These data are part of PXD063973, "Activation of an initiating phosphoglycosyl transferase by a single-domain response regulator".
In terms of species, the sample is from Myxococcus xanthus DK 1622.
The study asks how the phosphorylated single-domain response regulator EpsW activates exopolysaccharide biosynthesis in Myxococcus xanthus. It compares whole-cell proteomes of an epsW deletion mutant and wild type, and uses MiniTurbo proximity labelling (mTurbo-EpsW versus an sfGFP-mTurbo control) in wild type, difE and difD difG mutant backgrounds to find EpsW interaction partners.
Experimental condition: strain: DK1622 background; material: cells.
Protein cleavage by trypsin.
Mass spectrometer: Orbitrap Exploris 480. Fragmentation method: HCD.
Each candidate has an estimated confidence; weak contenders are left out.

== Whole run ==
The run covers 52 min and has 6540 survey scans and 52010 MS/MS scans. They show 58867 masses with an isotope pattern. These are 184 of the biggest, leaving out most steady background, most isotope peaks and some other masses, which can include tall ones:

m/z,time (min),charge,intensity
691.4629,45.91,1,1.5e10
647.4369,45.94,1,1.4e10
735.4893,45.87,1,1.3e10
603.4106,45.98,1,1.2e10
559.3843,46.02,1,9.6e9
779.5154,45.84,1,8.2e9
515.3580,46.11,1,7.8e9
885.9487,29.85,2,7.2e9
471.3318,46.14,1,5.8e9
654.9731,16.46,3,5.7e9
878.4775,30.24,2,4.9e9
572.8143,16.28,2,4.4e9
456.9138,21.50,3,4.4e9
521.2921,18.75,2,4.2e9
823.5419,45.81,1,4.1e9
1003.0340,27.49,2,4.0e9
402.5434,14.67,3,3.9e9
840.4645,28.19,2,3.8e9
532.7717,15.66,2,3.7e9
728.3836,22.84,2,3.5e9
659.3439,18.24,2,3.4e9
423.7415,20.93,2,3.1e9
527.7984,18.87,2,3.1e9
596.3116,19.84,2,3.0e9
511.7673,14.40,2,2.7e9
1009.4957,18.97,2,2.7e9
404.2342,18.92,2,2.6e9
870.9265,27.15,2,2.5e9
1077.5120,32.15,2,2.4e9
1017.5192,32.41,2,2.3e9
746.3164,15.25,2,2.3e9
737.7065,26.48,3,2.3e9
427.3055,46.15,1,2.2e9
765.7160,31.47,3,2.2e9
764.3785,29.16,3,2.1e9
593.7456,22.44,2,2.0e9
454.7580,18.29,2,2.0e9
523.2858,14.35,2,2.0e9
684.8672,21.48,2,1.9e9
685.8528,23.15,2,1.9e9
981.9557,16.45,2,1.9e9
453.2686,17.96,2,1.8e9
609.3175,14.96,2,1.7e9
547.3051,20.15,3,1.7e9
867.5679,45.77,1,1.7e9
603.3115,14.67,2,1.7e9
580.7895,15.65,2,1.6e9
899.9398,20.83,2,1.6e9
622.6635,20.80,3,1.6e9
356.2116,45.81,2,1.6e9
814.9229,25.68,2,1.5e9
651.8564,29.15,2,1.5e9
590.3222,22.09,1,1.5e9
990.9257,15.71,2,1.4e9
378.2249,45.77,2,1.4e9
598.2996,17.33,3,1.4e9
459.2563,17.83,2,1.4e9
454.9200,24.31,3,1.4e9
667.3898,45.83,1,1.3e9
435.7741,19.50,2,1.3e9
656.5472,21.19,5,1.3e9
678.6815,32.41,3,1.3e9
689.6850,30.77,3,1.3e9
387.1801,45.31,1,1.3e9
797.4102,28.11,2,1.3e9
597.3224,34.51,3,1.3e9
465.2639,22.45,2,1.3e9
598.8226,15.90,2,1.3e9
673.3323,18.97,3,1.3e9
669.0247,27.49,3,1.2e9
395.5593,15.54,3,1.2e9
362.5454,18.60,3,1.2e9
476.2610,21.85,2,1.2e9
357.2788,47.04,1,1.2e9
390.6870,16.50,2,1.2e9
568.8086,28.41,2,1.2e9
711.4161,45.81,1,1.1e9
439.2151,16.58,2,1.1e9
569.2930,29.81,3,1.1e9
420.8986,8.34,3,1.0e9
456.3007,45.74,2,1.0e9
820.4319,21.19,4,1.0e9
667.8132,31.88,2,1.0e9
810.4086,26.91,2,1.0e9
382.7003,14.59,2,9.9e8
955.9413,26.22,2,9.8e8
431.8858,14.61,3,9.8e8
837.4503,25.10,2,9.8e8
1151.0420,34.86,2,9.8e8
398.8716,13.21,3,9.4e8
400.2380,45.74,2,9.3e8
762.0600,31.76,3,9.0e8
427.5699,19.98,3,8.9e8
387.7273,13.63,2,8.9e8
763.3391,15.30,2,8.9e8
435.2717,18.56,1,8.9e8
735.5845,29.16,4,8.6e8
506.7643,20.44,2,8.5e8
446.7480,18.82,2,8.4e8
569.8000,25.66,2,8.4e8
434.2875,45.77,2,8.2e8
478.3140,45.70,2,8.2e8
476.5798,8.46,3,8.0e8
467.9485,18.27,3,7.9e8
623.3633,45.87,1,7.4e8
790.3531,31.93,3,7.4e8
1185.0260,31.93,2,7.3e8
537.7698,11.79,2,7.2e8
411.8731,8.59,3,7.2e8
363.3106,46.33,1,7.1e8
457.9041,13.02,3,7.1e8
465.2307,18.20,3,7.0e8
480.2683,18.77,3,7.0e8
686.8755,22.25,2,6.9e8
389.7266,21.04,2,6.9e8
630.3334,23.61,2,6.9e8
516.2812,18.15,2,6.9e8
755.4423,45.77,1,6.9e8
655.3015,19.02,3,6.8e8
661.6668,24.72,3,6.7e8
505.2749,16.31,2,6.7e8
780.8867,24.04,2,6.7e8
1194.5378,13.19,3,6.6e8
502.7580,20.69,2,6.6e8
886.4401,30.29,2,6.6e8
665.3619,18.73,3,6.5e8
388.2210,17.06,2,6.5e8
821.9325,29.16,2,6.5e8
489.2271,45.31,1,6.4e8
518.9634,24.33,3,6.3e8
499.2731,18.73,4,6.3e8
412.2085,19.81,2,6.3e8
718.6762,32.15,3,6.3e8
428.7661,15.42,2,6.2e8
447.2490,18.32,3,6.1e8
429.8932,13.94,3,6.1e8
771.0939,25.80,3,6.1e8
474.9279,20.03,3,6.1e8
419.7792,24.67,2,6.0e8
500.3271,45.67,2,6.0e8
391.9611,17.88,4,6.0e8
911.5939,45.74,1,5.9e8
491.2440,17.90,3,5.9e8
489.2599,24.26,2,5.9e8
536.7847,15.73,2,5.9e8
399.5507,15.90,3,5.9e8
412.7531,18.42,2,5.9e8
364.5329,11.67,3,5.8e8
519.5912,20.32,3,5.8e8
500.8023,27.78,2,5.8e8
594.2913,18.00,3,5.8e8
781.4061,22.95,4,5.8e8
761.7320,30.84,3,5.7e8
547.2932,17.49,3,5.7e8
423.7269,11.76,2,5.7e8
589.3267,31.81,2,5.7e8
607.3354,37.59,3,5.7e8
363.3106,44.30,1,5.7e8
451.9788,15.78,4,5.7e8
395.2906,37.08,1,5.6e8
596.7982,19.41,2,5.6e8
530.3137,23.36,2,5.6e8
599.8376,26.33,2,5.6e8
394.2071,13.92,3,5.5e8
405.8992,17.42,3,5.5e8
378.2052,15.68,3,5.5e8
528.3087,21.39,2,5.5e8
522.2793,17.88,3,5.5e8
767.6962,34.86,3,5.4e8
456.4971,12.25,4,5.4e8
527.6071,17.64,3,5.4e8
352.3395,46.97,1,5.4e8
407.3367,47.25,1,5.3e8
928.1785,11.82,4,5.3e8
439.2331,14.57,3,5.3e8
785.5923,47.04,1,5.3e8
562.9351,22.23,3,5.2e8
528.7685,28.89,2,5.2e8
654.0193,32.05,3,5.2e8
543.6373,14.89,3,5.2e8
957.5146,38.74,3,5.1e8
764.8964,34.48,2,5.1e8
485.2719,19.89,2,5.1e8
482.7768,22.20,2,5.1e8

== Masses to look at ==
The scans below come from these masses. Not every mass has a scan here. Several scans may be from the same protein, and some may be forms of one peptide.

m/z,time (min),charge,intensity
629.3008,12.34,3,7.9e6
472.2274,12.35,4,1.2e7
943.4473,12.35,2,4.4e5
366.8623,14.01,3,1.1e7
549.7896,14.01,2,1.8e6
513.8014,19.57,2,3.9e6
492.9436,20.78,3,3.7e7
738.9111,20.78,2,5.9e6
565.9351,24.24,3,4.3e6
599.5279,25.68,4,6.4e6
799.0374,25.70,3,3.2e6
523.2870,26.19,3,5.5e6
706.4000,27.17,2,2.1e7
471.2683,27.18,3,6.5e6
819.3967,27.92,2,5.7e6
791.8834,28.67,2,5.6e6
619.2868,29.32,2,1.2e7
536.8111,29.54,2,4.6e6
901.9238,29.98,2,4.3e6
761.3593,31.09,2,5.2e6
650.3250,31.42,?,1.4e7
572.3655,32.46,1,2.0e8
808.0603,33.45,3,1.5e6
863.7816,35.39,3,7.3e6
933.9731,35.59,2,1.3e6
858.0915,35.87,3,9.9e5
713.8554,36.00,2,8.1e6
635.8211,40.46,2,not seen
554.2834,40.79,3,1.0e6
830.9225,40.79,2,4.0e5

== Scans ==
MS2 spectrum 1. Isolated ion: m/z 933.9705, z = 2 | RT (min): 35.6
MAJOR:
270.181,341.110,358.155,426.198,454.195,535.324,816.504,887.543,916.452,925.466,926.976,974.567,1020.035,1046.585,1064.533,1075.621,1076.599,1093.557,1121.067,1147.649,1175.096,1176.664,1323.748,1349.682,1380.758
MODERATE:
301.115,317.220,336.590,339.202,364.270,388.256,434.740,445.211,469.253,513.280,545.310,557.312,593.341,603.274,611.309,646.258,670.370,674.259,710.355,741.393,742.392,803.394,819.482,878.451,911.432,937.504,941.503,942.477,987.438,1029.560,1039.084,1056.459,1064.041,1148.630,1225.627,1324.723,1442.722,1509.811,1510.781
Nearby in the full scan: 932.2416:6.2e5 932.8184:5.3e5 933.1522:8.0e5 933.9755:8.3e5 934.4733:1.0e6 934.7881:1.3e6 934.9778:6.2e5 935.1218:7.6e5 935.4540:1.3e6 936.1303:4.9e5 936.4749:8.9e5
Fragment matches: y12+ (1176.664), y8+ (816.504), y14+ (1380.758), y11+ (1075.621), y10+ (974.567), prec-NH3++ (925.466), y13+ (1323.748), y5+ (535.324), b3+ (358.155), y9+ (887.543), y4+ (388.256), y15+ (1509.811), y3+ (317.220), b6-NH3+ (674.259), int(PLAFAG) (557.312), int(NEG) (301.115)
Match: GWNEGFTTSAPLAFAGIK
Probability: 99%
Protein: Long-chain-fatty-acid CoA ligase (MXAN_1528, Q1DC43)

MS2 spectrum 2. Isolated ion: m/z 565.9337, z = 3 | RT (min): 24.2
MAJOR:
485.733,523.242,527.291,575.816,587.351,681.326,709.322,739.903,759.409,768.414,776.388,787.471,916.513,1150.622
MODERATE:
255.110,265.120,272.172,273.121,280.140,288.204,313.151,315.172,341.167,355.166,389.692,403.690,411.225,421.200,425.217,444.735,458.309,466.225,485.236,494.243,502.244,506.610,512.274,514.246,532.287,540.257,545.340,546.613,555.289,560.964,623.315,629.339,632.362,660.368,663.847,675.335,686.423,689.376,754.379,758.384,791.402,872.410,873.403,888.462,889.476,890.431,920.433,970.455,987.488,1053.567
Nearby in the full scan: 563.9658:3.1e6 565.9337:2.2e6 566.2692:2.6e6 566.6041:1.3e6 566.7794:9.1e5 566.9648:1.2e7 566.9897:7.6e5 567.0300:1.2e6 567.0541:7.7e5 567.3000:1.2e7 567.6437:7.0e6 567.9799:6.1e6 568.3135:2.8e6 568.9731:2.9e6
Fragment matches: b6+ (709.322), y8-NH3++ (485.733), y6+ (776.388), b5+ (523.242), a6+ (681.326), y4+ (512.274), y8++ (494.243), y7+ (890.431), y5+ (675.335), b3+ (280.140), y8-H2O++ (485.236), y7-NH3+ (873.403), y8-NH3+ (970.455), b6++ (355.166), y3+ (411.225), y7-H2O+ (872.410), b7++ (403.690), y8+ (987.488), int(PNT) (313.151), b4+ (466.225), b8+ (920.433), y6-H2O+ (758.384)
Match: AAHWGWPNTYTYTK
Probability: 99%
Protein: Long-chain-fatty-acid CoA ligase (MXAN_1528, Q1DC43)

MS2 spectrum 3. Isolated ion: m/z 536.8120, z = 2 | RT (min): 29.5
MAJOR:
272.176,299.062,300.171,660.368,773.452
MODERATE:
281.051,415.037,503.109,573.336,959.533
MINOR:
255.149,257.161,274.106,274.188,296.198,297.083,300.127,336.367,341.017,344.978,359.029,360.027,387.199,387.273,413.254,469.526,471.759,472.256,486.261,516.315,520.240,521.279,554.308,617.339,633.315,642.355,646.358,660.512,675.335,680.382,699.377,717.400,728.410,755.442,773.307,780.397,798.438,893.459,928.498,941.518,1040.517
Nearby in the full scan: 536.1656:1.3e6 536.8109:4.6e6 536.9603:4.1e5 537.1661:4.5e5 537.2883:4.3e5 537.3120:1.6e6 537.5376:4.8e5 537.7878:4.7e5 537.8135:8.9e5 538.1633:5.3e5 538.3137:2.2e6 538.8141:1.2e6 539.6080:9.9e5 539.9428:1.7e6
Fragment matches: y7+ (773.452), y6+ (660.368), b2+ (300.171), a2+ (272.176), y5+ (573.336), y8+ (959.533), y3+ (387.273), y7-H2O+ (755.442), y8-NH3++ (471.759), b3+ (413.254), y2+ (274.188), y2-NH3+ (257.161), y8-H2O+ (941.518), y6-H2O+ (642.355), y4+ (516.315), int(SGE) (274.106)
Match: LWLSGELVR
Probability: 99%
Protein: Long-chain-fatty-acid CoA ligase (MXAN_1528, Q1DC43)

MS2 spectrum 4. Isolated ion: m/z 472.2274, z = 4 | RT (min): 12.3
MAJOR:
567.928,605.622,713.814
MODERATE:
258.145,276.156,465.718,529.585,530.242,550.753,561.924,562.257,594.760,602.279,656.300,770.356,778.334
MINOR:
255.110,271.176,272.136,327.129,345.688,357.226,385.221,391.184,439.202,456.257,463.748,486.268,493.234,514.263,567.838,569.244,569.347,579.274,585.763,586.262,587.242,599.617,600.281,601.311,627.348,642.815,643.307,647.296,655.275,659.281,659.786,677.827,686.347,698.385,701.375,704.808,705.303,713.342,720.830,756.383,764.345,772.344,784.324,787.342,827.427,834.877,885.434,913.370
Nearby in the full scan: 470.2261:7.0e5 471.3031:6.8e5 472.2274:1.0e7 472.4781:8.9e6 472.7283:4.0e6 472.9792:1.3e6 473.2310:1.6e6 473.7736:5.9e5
Fragment matches: y14+++ (567.928), y15+++ (605.622), y2+ (276.156), y2-H2O+ (258.145), y5+ (602.279), y13+++ (529.585), y8++ (465.718), y9++ (530.242), y10++ (594.760), int(DRLE) (514.263), b6+ (698.385), b4+ (456.257), int(LDR) (385.221), y11++ iso1 (659.786), int(DR) (272.136), y3+ (391.184), int(DPN) (327.129), b11++ (642.815), y11++ (659.281), b7+ (827.427)
Match: ALDRLEEEGRDPNDEK
Probability: 99%
Protein: Long-chain-fatty-acid CoA ligase (MXAN_1528, Q1DC43)

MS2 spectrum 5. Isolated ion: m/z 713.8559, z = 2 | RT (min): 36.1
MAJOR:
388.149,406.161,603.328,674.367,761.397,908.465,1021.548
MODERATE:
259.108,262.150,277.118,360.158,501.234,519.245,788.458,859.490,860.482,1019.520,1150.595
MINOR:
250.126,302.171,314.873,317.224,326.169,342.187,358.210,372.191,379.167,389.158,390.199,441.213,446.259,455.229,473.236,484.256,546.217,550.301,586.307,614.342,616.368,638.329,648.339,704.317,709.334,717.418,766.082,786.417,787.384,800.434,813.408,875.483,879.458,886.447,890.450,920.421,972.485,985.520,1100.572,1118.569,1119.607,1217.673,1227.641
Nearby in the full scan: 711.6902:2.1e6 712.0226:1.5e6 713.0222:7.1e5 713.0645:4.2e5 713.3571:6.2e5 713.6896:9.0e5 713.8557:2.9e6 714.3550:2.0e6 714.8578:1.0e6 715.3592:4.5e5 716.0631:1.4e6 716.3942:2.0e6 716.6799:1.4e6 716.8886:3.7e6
Fragment matches: y8+ (908.465), y7+ (761.397), y5+ (603.328), y9+ (1021.548), b3+ (406.161), b3-H2O+ (388.149), y6+ (674.367), b2+ (277.118), b2-H2O+ (259.108), y10+ (1150.595), b4-H2O+ (501.234), b4+ (519.245), y2+ (262.150), int(PML) (342.187), y8-H2O+ (890.450), y3-NH3+ (358.210), y5-NH3+ (586.307)
Match: EFELFSAPMLSR
Probability: 99%
Protein: Long-chain-fatty-acid CoA ligase (MXAN_1528, Q1DC43)
Likely also present: SMLSDGTVEVVC(cam)AATGLEGLK, 3+, precursor 713.02. Ions: y4+ (446.259), y6+ (616.368), y7+ (717.418), y9+ (859.490), y10+ (1019.520)

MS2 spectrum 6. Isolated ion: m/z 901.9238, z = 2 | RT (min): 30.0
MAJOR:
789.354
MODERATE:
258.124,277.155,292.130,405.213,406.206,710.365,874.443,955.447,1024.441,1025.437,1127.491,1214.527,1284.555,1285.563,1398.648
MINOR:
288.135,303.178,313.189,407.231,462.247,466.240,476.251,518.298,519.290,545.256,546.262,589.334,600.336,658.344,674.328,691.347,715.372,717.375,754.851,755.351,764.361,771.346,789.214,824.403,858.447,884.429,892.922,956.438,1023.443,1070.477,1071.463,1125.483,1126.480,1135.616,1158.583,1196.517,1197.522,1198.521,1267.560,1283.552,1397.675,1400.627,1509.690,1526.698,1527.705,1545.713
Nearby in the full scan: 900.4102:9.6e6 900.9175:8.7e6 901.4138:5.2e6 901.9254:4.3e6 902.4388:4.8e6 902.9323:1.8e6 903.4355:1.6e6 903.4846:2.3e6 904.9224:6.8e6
Fragment matches: y12+ (1285.563), y11+ (1214.527), b3+ (405.213), y10+ (1127.491), y13+ (1398.648), y6+ (710.365), int(YAG) (292.130), b2+ (277.155), y8+ (955.447), y3+ (303.178), y7+ (824.403), int(YQLA) (476.251), y9+ (1070.477), y14-H2O++ iso1 (755.351), y4+ (466.240), b4+ (518.298), y14-H2O++ (754.851), y14+ iso1 (1527.705), y11-H2O+ (1196.517), y12-H2O+ (1267.560), int(QLA) (313.189), y14+ (1526.698), b5+ (589.334), prec-H2O++ (892.922), y14-NH3+ (1509.690), b7-H2O+ (715.372)
Match: IYQLASGDMNPFYAGR
Probability: 90%
Protein: Long-chain-fatty-acid CoA ligase (MXAN_1528, Q1DC43)

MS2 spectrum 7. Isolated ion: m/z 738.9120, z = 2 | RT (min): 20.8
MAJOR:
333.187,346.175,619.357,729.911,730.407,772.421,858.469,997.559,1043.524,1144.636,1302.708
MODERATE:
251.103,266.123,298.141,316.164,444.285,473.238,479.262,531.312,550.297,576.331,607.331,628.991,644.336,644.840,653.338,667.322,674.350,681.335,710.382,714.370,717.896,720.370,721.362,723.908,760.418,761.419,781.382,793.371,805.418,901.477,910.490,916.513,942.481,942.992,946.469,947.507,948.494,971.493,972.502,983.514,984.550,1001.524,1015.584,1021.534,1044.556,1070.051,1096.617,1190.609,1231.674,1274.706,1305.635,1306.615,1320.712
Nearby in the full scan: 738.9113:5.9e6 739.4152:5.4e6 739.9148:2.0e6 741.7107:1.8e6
Fragment matches: prec-NH3++ (730.407), y8+ (858.469), prec-H2O++ (729.911), b10+ (1144.636), y3+ (333.187), b12+ (1302.708), b5+ (619.357), b3-H2O+ (346.175), a12+ (1274.706), b2+ (251.103), y10-NH3+ (1096.617), y3-NH3+ (316.164), y7+ (761.419), b9+ (1015.584), b11-H2O++ (607.331), b8+ (916.513), b11+ (1231.674)
Match: YSIVRPSIVESAR
Probability: 99%
Protein: Long-chain-fatty-acid CoA ligase (MXAN_1528, Q1DC43)

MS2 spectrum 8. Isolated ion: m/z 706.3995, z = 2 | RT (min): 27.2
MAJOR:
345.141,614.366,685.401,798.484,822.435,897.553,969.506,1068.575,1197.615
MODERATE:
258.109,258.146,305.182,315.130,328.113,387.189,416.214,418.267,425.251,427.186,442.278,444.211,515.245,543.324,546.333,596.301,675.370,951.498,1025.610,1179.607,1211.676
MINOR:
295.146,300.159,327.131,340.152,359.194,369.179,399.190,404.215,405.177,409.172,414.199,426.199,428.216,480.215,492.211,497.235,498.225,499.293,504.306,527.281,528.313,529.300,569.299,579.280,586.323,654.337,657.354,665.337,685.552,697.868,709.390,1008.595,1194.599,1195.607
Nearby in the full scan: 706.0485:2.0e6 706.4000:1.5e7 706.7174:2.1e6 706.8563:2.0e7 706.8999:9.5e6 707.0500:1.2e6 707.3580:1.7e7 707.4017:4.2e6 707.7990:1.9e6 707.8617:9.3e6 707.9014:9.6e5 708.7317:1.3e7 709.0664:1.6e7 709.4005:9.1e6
Fragment matches: y8+ (798.484), y7+ (685.401), y6+ (614.366), y9+ (897.553), y4+ (442.278), y10+ (1025.610), y5+ (543.324), int(GEQ) (315.130), y12+ (1211.676), b4+ (387.189), b5+ (515.245), b3+ (258.146), b6-H2O+ (596.301), y4-NH3+ (425.251), b4-H2O+ (369.179), b5-H2O+ (497.235), int(GEQV) (414.199), b7-H2O+ (709.390), int(LGEQ) (428.216), a4+ (359.194), b5-NH3+ (498.225), y10-H2O++ (504.306), y10-NH3+ (1008.595)
Match: SLGEQVLAATPGLR
Probability: 99%
Protein: Long-chain-fatty-acid CoA ligase (MXAN_1528, Q1DC43)
Likely also present: SQEVFFEQLGTK, 2+, precursor 706.86. Ions: y3+ (305.182), b3+ (345.141), y4+ (418.267), b4+ (444.211), y6+ (675.370), y7+ (822.435), y8+ (969.506), y9+ (1068.575), y10+ (1197.615)

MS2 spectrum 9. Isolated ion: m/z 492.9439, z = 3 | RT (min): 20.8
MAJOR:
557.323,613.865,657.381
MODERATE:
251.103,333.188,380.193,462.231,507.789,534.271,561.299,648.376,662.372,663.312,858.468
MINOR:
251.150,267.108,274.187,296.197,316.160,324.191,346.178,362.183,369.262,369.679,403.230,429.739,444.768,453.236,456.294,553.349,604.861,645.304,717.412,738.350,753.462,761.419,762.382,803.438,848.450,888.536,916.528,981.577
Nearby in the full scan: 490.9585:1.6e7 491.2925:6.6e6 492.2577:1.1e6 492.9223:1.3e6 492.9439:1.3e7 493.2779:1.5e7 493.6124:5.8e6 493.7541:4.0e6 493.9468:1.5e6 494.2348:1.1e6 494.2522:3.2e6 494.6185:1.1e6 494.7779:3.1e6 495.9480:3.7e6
Same neutral mass as scan 7, in a different charge state and at about the same time. Recurring here: scan 7's b2+, b8+, y3+, y7+ and y8+.
Fragment matches: y12++ (657.381), y11++ (613.865), y10++ (557.323), y4+ (462.231), b2+ (251.103), y3+ (333.188), y8+ (858.468), y5+ (561.299), y9++ (507.789), y12-H2O++ (648.376), b8+ (916.528), b7+ (803.438), a8+ (888.536), int(IVR) (369.262), b3-H2O+ (346.178), y8++ (429.739), int(SIVR) (456.294), y3-NH3+ (316.160), y11-H2O++ (604.861), y7+ (761.419)
Match: YSIVRPSIVESAR
Probability: 99%
Protein: Long-chain-fatty-acid CoA ligase (MXAN_1528, Q1DC43)

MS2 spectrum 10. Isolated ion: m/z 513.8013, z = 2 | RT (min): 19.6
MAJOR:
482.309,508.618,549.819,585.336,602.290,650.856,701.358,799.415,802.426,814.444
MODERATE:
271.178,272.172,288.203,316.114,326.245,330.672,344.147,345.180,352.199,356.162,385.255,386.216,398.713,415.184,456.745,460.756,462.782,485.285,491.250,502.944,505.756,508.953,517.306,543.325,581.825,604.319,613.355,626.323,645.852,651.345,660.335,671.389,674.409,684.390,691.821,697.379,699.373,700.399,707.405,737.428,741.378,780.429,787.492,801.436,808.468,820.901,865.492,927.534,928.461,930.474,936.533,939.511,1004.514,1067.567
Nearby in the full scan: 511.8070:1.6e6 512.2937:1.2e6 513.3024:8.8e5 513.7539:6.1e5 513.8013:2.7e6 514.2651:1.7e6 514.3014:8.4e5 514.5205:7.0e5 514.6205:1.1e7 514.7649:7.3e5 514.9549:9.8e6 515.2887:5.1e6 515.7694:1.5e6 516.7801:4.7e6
Fragment matches: y7+ (814.444), y5+ (602.290), y6+ (701.358), b3+ (326.245), y3+ (386.216), y8+ (927.534), b7-H2O+ (737.428), y2+ (272.172)
Match: VLLVSENRP
Probability: 99%
Protein: Long-chain-fatty-acid CoA ligase (MXAN_1528, Q1DC43)

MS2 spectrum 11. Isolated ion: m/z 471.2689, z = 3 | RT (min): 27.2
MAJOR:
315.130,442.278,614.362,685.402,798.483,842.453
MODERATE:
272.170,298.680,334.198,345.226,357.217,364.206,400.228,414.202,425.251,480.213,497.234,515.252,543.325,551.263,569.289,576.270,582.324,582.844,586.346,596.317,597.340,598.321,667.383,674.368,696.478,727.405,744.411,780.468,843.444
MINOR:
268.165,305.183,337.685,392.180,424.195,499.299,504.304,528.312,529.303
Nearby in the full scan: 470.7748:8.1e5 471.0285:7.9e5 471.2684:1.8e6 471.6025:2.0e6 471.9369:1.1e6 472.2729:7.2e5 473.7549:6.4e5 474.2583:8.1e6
The same neutral mass as scan 8, at another charge and at about the same time. Recurring here: that scan's b5+, y4+, y5+, y6+, y7+ and y8+.
Fragment matches: y4+ (442.278), y7+ (685.402), y6+ (614.362), y8+ (798.483), int(GEQ) (315.130), y5+ (543.325), y7-H2O+ (667.383), y4-NH3+ (425.251), b5+ (515.252), y3+ (345.226), y8-H2O+ (780.468), y5++ (272.170), y7-H2O++ (334.198), b7+ (727.405), int(GEQV) (414.202), b5-H2O+ (497.234), y6-H2O++ (298.680), int(LAAT) (357.217), y6-NH3+ (597.340), int(PGL) (268.165), y10-H2O++ (504.304)
Match: SLGEQVLAATPGLR
Probability: 99%
Protein: Long-chain-fatty-acid CoA ligase (MXAN_1528, Q1DC43)

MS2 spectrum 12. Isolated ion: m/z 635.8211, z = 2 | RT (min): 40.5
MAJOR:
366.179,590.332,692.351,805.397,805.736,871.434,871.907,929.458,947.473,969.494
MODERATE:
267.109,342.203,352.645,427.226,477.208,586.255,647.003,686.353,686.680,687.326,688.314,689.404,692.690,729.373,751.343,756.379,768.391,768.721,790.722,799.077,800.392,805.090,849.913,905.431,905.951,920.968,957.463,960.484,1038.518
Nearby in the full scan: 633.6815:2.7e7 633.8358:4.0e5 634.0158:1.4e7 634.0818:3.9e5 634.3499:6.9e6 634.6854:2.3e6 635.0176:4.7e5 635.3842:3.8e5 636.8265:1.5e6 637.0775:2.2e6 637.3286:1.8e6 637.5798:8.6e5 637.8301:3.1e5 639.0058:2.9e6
Fragment matches: y8+ (929.458), y7+ (800.392), y6+ (687.326), y4+ (427.226), b3+ (342.203)
Match: DLLELMEATVH
Probability: 70%
Other contenders: anything else, probability 30%
Protein: Long-chain-fatty-acid CoA ligase (MXAN_1528, Q1DC43), if the peptide is right

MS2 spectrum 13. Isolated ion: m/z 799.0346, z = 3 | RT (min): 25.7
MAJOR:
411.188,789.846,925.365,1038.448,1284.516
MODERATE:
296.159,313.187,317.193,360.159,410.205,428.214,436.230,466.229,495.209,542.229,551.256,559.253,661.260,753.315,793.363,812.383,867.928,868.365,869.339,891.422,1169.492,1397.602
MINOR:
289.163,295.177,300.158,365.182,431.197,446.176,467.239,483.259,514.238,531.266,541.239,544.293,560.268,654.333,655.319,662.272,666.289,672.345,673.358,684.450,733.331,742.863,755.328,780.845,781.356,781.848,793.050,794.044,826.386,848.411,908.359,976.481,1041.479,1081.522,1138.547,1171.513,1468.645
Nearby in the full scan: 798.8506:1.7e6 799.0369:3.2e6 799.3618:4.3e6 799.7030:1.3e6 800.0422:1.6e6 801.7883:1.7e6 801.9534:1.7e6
Fragment matches: y15++ (867.928), prec-NH3+++ (793.363), y3+ (317.193), b5+ (661.260), b8++ (495.209), y9-H2O+ (1041.479), y5+ (560.268), y6+ (673.358), b12++ (733.331)
Match: REEMDGRDFSLEQELQDAAR
Probability: 90%
Protein: Long-chain-fatty-acid CoA ligase (MXAN_1528, Q1DC43)
Likely also present: QALDMLGDSDDFNR, 2+, precursor 798.85. Ions: y2+ (289.163), b3+ (313.187), b4+ (428.214), y3+ (436.230), y4+ (551.256), b5+ (559.253), y6+ (753.315), y8+ (925.365), y9+ (1038.448), y10+ (1169.492), y11+ (1284.516), y12+ (1397.602), y13+ (1468.645)

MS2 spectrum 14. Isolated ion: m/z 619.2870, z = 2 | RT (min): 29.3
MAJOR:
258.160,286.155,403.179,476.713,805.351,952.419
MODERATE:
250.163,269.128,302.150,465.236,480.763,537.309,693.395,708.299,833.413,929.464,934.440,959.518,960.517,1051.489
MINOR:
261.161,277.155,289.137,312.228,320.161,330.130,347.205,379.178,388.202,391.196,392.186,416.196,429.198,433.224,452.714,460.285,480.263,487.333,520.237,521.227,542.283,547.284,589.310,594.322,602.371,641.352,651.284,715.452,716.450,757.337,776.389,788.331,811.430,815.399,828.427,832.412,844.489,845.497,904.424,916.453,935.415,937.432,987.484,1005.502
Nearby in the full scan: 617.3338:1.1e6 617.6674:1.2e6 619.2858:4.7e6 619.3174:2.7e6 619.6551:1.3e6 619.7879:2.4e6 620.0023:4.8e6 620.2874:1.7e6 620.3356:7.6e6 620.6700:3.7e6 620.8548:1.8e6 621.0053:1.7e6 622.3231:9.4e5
Fragment matches: y7+ (805.351), a2+ (258.160), y8+ (952.419), b2+ (286.155), y7++ (403.179), y8++ (476.713), y6+ (708.299), int(FPG) (302.150), y9+ (1051.489), b3+ (433.224), y3+ (391.196), y4+ (520.237), y5+ (651.284), y7-NH3+ (788.331)
Match: WVFPGMESER
Probability: 99%
Protein: Long-chain-fatty-acid CoA ligase (MXAN_1528, Q1DC43)
Likely also present: VLVVDDVLATGGTAEATAR, 3+, precursor 620.00. Ions: b3+ (312.228), y3+ (347.205), y5+ (547.284), b6+ (641.352), y8+ (776.389), y9+ (833.413), y11+ (1005.502)

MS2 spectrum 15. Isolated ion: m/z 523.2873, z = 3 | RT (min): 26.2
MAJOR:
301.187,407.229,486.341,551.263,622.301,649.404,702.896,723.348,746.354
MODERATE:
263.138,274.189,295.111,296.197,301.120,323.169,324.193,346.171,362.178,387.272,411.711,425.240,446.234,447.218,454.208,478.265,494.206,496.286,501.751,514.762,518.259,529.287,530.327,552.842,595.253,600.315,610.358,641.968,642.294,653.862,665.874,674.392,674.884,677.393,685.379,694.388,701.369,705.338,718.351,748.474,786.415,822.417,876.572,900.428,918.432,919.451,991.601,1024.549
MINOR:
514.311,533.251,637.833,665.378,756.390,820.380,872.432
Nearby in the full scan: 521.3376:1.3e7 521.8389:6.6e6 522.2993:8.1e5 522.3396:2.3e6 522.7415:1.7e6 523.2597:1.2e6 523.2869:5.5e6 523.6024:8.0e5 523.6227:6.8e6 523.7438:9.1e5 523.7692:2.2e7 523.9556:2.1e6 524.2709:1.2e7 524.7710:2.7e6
Fragment matches: y12++ (702.896), y5+ (649.404), y4+ (486.341), y3+ (387.272), y10++ (610.358), y6+ (748.474), y11-NH3++ (665.874), y11++ (674.392), b8+ (919.451), y8+ (991.601), y7+ (876.572), y12-NH3++ (694.388), y2+ (274.189), y9++ (552.842), b9-NH3++ (533.251), y11-H2O++ (665.378), b7+ (820.380)
Match: YGQDLDKVYVLVR
Probability: 99%
Protein: Long-chain-fatty-acid CoA ligase (MXAN_1528, Q1DC43)

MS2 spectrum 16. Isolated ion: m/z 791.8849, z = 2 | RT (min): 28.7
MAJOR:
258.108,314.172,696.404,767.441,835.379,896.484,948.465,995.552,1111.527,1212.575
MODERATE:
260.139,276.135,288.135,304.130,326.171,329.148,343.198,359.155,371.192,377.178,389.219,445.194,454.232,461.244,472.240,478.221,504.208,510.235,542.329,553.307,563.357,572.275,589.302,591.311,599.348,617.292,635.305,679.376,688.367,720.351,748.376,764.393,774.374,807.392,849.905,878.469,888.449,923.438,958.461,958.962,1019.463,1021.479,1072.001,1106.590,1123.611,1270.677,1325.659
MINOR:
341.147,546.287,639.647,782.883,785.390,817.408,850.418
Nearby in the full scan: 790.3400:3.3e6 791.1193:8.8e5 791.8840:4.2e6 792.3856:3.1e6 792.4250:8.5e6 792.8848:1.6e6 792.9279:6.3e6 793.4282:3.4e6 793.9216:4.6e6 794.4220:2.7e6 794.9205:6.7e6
Fragment matches: y10+ (1212.575), y9+ (1111.527), y8+ (948.465), y7+ (835.379), b3+ (258.108), y6+ (720.351), b5+ (472.240), y4+ (478.221), b6-H2O+ (617.292), y11+ (1325.659), b4+ (371.192), y5+ (591.311), a4+ (343.198), y3+ (377.178), b6+ (635.305), b5-H2O+ (454.232), prec-H2O++ (782.883)
Match: GAEITYIDELTSDR
Probability: 99%
Protein: Long-chain-fatty-acid CoA ligase (MXAN_1528, Q1DC43)
Likely also present: AELFQVEAPGPANLK, 2+, precursor 792.43. Ions: b3+ (314.172), y5+ (542.329), b5+ (589.302), y6+ (599.348), b6+ (688.367), y7+ (696.404), y8+ (767.441), b7+ (817.408), b8+ (888.449), y9+ (896.484), y10+ (995.552), y11+ (1123.611), y12+ (1270.677)

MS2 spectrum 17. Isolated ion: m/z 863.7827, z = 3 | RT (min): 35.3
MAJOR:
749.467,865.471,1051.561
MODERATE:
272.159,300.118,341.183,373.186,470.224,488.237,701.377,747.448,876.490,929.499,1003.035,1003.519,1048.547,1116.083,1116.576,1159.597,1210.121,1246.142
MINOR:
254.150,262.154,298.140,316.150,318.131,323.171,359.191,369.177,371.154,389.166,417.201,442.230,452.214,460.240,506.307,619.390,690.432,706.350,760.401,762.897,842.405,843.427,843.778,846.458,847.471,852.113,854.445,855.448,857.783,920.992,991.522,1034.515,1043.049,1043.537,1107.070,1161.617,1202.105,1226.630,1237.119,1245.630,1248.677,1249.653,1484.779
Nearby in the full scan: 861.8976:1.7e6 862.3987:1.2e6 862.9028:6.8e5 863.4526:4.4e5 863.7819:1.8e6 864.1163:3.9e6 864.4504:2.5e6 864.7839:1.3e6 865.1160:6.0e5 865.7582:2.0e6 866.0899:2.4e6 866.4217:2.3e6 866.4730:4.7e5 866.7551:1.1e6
Fragment matches: y19++ (1051.561), y16++ (865.471), y21++ (1159.597), y22++ (1210.121), y20++ iso1 (1116.576), y10+ (1048.547), b5-H2O+ (470.224), y20++ (1116.083), y7+ (747.448), y8+ (876.490), b5+ (488.237), y23++ iso1 (1246.142), int(PFQ) (373.186), int(TSE-H2O) (300.118), b3+ (272.159), y18++ (1003.035), y17++ (929.499), b4-H2O+ (341.183), y5+ (619.390), prec-H2O+++ (857.783), int(ATSE) (389.166), y19-NH3++ (1043.049), y11+ (1161.617), y23++ (1245.630), y4+ (506.307), a5+ (460.240), y9+ (991.522), b4+ (359.191), y14++ (760.401), y17-NH3++ (920.992), b3-H2O+ (254.150), b8-H2O+ (842.405), b14-NH3++ (762.897), y6+ (690.432), int(DSL) (316.150), y20-H2O++ (1107.070), int(TSE) (318.131), y12+ (1248.677), int(DSL-H2O) (298.140), b13-NH3++ (706.350), y23-NH3++ (1237.119)
Match: VATSEPFQPLRDSLGDEGALAFIR
Probability: 99%
Protein: Long-chain-fatty-acid CoA ligase (MXAN_1528, Q1DC43)

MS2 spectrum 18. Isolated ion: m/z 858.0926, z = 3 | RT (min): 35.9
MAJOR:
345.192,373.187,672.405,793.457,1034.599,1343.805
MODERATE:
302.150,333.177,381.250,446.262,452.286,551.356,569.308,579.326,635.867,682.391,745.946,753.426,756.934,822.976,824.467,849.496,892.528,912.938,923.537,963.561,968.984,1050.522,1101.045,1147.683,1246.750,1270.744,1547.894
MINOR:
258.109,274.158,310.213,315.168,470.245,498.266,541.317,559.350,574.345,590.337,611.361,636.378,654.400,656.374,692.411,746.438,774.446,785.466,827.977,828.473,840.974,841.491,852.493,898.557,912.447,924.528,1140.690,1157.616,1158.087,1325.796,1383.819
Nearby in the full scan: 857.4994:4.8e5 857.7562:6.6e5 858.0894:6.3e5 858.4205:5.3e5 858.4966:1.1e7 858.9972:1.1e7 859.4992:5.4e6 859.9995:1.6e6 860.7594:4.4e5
Fragment matches: y19++ (1101.045), y18++ (1050.522), y17++ (968.984), y16++ (912.447), b3+ (258.109)
Match: GAEITYIDELTSDRLGEVFETGR selected as M+1
Probability: 60%
Other contenders: anything else, probability 40%
Protein: Long-chain-fatty-acid CoA ligase (MXAN_1528, Q1DC43), if the peptide is right

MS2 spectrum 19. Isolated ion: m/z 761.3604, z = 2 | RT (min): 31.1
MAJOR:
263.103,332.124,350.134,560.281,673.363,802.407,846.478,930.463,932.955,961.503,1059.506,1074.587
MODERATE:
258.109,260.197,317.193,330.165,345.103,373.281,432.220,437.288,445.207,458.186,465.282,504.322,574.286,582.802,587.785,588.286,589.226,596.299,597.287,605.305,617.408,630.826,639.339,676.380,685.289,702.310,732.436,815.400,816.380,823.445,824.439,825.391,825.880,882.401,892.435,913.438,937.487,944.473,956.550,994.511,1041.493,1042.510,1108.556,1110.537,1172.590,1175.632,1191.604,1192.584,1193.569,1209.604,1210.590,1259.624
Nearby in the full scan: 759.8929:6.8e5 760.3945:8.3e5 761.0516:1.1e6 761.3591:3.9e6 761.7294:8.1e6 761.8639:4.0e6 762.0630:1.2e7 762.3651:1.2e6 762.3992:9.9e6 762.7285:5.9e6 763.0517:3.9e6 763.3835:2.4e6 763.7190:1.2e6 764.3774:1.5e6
Relative to scan 13, this peptide measures about 873.38 Da lighter. Recurring here: scan 13's y3+, y5+ and y6+.
Fragment matches: y9+ (1059.506), y8+ (930.463), b3-H2O+ (332.124), y7+ (802.407), y6+ (673.363), y5+ (560.281), b3+ (350.134), b2+ (263.103), y4+ (432.220), b6-H2O+ (702.310), b4-H2O+ (445.207), y11+ (1259.624), y3+ (317.193), y10+ (1172.590), y8-NH3+ (913.438), y9-H2O+ (1041.493), int(SLE) (330.165), int(DAA) (258.109)
Match: DFSLEQELQDAAR
Probability: 99%
Protein: Long-chain-fatty-acid CoA ligase (MXAN_1528, Q1DC43)
Likely also present: IITHPNFNGNTLDNDIMLIK, 3+, precursor 761.73. Ions: y2+ (260.197), y3+ (373.281), b4+ (465.282), y4+ (504.322), y5+ (617.408), b6+ (676.380), y6+ (732.436), b7+ (823.445), y7+ (846.478), b8+ (937.487), y8+ (961.503), b9+ (994.511), y9+ (1074.587), b10+ (1108.556), y10+ (1175.632), b11+ (1209.604)

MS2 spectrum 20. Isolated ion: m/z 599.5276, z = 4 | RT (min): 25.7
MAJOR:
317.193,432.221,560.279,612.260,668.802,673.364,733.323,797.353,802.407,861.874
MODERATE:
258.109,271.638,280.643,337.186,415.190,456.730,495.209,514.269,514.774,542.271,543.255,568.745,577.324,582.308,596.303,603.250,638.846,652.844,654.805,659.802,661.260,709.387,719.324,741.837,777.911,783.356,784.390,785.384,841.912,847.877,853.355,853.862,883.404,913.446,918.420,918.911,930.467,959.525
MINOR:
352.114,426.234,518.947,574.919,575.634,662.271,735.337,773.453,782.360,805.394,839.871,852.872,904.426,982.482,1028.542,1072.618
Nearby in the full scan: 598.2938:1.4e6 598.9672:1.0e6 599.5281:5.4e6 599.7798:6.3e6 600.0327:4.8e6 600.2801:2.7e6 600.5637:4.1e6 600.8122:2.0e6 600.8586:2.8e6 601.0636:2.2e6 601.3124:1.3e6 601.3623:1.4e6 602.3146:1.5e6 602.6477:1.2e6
Same neutral mass as scan 13, in a different charge state and at about the same time. Shared peaks include that scan's b5+, b8++, b12++, y3+, y5+ and y6+.
Fragment matches: y5+ (560.279), b12++ (733.323), b14++ (861.874), b11++ (668.802), y4+ (432.221), y6+ (673.364), b13++ (797.353), b10++ (612.260), y3+ (317.193), y7+ (802.407), y5-NH3+ (543.255), b5+ (661.260), b10-H2O++ (603.250), b14-NH3++ iso1 (853.862), b8++ (495.209), int(EQ) (258.109), y8+ (930.467), b14-NH3++ (853.355), y8-H2O++ (456.730), y6++ (337.186), b15++ (918.420), y5-H2O++ (271.638), y5-H2O+ (542.271), b9++ (568.745), y8-NH3+ (913.446), y7-NH3+ (785.384), b3+ (415.190), b11-H2O++ (659.802), y5++ (280.643), y7-H2O+ (784.390), b14-H2O++ (852.872), b14+++ (574.919)
Match: REEMDGRDFSLEQELQDAAR
Probability: 99%
Protein: Long-chain-fatty-acid CoA ligase (MXAN_1528, Q1DC43)

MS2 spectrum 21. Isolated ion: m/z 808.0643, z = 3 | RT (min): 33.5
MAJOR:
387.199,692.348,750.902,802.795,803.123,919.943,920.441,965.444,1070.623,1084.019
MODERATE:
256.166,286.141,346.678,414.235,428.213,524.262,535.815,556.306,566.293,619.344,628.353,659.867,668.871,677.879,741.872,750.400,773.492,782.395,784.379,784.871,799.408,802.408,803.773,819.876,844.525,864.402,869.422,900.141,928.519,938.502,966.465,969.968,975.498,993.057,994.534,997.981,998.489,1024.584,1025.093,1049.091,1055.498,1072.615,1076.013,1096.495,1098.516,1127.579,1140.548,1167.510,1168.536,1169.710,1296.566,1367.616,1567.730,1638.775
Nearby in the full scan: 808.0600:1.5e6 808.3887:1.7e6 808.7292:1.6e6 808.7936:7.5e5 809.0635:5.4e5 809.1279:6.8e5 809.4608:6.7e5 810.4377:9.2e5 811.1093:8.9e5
Fragment matches: y6+ (692.348), y18++ iso1 (920.441), y3+ (387.199), y18++ (919.943), y22++ (1084.019), y9+ (965.444), y11+ (1167.510), y16++ (819.876), y20++ iso1 (998.489), y13+ (1367.616), int(LGD) (286.141), y10+ (1096.495), y8+ (864.402), y12+ (1296.566), y17++ (869.422), y21++ (1055.498), y15+ (1567.730), y24+++ (784.379), b3+ (256.166), y6++ (346.678), y20++ (997.981), b5+ (428.213), y16+ (1638.775), y4+ (524.262), b7-H2O+ (566.293), y23++ (1140.548)
Match: AALGDGVTVASLAEAMTGDPAHPDR
Probability: 99%
Protein: Long-chain-fatty-acid CoA ligase (MXAN_1528, Q1DC43)

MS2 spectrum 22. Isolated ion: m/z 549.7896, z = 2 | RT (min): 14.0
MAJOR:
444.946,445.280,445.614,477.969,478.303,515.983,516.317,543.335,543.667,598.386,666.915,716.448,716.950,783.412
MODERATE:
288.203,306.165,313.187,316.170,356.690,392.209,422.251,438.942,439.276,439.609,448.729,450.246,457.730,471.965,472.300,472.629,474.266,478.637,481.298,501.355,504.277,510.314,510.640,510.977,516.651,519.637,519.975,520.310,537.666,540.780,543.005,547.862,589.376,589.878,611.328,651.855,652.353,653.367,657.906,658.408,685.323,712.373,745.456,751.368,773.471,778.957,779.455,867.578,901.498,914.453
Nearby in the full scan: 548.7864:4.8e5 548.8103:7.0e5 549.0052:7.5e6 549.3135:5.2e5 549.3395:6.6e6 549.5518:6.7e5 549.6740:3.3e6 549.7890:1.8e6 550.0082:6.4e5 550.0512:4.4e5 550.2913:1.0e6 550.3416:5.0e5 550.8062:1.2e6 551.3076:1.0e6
Fragment matches: y7+ (783.412), y8+ (914.453), y8++ (457.730), y6+ (712.373), y5+ (611.328), y4+ (474.266), y5++ (306.165), y2+ (288.203), y7++ (392.209), y8-H2O++ (448.729), prec-H2O++ (540.780), b3+ (316.170), y6++ (356.690)
Match: ALMATHGELR
Probability: 90%
Protein: Long-chain-fatty-acid CoA ligase (MXAN_1528, Q1DC43)

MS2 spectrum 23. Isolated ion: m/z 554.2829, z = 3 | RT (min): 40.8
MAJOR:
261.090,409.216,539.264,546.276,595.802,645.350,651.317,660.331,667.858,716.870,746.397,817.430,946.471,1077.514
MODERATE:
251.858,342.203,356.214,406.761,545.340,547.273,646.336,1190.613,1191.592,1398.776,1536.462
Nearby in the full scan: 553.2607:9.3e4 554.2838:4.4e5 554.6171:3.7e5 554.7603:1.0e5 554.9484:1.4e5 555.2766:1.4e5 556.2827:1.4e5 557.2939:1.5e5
Fragment matches: y8+ (946.471), y4+ (546.276), y7+ (817.430), y10++ (595.802), y3+ (409.216), y9++ (539.264), y6+ (746.397), y9+ (1077.514), y11++ (660.331), y12++ (716.870), y11-H2O++ (651.317), y5+ (645.350), int(ME) (261.090), y10+ (1190.613), b3+ (342.203)
Match: DLLELMEATVHAYR
Probability: 99%
Protein: Long-chain-fatty-acid CoA ligase (MXAN_1528, Q1DC43)

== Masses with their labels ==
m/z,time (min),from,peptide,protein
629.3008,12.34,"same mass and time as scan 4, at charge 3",ALDRLEEEGRDPNDEK,Long-chain-fatty-acid CoA ligase (Q1DC43)
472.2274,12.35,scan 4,ALDRLEEEGRDPNDEK,Long-chain-fatty-acid CoA ligase (Q1DC43)
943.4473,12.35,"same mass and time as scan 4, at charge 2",ALDRLEEEGRDPNDEK,Long-chain-fatty-acid CoA ligase (Q1DC43)
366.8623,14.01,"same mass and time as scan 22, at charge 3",ALMATHGELR,Long-chain-fatty-acid CoA ligase (Q1DC43)
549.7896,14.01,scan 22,ALMATHGELR,Long-chain-fatty-acid CoA ligase (Q1DC43)
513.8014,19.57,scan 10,VLLVSENRP,Long-chain-fatty-acid CoA ligase (Q1DC43)
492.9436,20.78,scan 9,YSIVRPSIVESAR,Long-chain-fatty-acid CoA ligase (Q1DC43)
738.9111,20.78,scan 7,YSIVRPSIVESAR,Long-chain-fatty-acid CoA ligase (Q1DC43)
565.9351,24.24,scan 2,AAHWGWPNTYTYTK,Long-chain-fatty-acid CoA ligase (Q1DC43)
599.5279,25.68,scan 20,REEMDGRDFSLEQELQDAAR,Long-chain-fatty-acid CoA ligase (Q1DC43)
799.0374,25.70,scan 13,REEMDGRDFSLEQELQDAAR,Long-chain-fatty-acid CoA ligase (Q1DC43)
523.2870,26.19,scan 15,YGQDLDKVYVLVR,Long-chain-fatty-acid CoA ligase (Q1DC43)
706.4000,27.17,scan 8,SLGEQVLAATPGLR,Long-chain-fatty-acid CoA ligase (Q1DC43)
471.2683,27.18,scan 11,SLGEQVLAATPGLR,Long-chain-fatty-acid CoA ligase (Q1DC43)
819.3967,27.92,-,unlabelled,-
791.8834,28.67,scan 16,GAEITYIDELTSDR,Long-chain-fatty-acid CoA ligase (Q1DC43)
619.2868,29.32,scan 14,WVFPGMESER,Long-chain-fatty-acid CoA ligase (Q1DC43)
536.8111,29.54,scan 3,LWLSGELVR,Long-chain-fatty-acid CoA ligase (Q1DC43)
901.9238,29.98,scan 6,IYQLASGDMNPFYAGR,Long-chain-fatty-acid CoA ligase (Q1DC43)
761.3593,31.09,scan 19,DFSLEQELQDAAR,Long-chain-fatty-acid CoA ligase (Q1DC43)
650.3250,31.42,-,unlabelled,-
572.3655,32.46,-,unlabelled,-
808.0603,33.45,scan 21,AALGDGVTVASLAEAMTGDPAHPDR,Long-chain-fatty-acid CoA ligase (Q1DC43)
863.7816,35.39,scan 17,VATSEPFQPLRDSLGDEGALAFIR,Long-chain-fatty-acid CoA ligase (Q1DC43)
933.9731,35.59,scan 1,GWNEGFTTSAPLAFAGIK,Long-chain-fatty-acid CoA ligase (Q1DC43)
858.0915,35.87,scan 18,GAEITYIDELTSDRLGEVFETGR selected as M+1 (uncertain),"Long-chain-fatty-acid CoA ligase (Q1DC43), if the peptide is right"
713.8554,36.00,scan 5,EFELFSAPMLSR,Long-chain-fatty-acid CoA ligase (Q1DC43)
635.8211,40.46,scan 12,DLLELMEATVH (uncertain),"Long-chain-fatty-acid CoA ligase (Q1DC43), if the peptide is right"
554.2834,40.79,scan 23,DLLELMEATVHAYR,Long-chain-fatty-acid CoA ligase (Q1DC43)
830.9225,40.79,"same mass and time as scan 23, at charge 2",DLLELMEATVHAYR,Long-chain-fatty-acid CoA ligase (Q1DC43)

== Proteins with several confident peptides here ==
- Scans 1, 2, 3, 4, 5, 6, 7, 8, 9, 10, 11, 13, 14, 15, 16, 17, 19, 20, 21, 22 and 23: 18 peptides of Long-chain-fatty-acid CoA ligase (MXAN_1528, Q1DC43). These scans cover residues 39-51, 66-89, 188-207, 229-244, 256-264, 270-310, 316-333, 373-388, 427-438, 542-551, 562-575, 618-626, 681-705, 783-796 and 840-849 of its 1470 residues. Scans 12 and 18 may belong here too.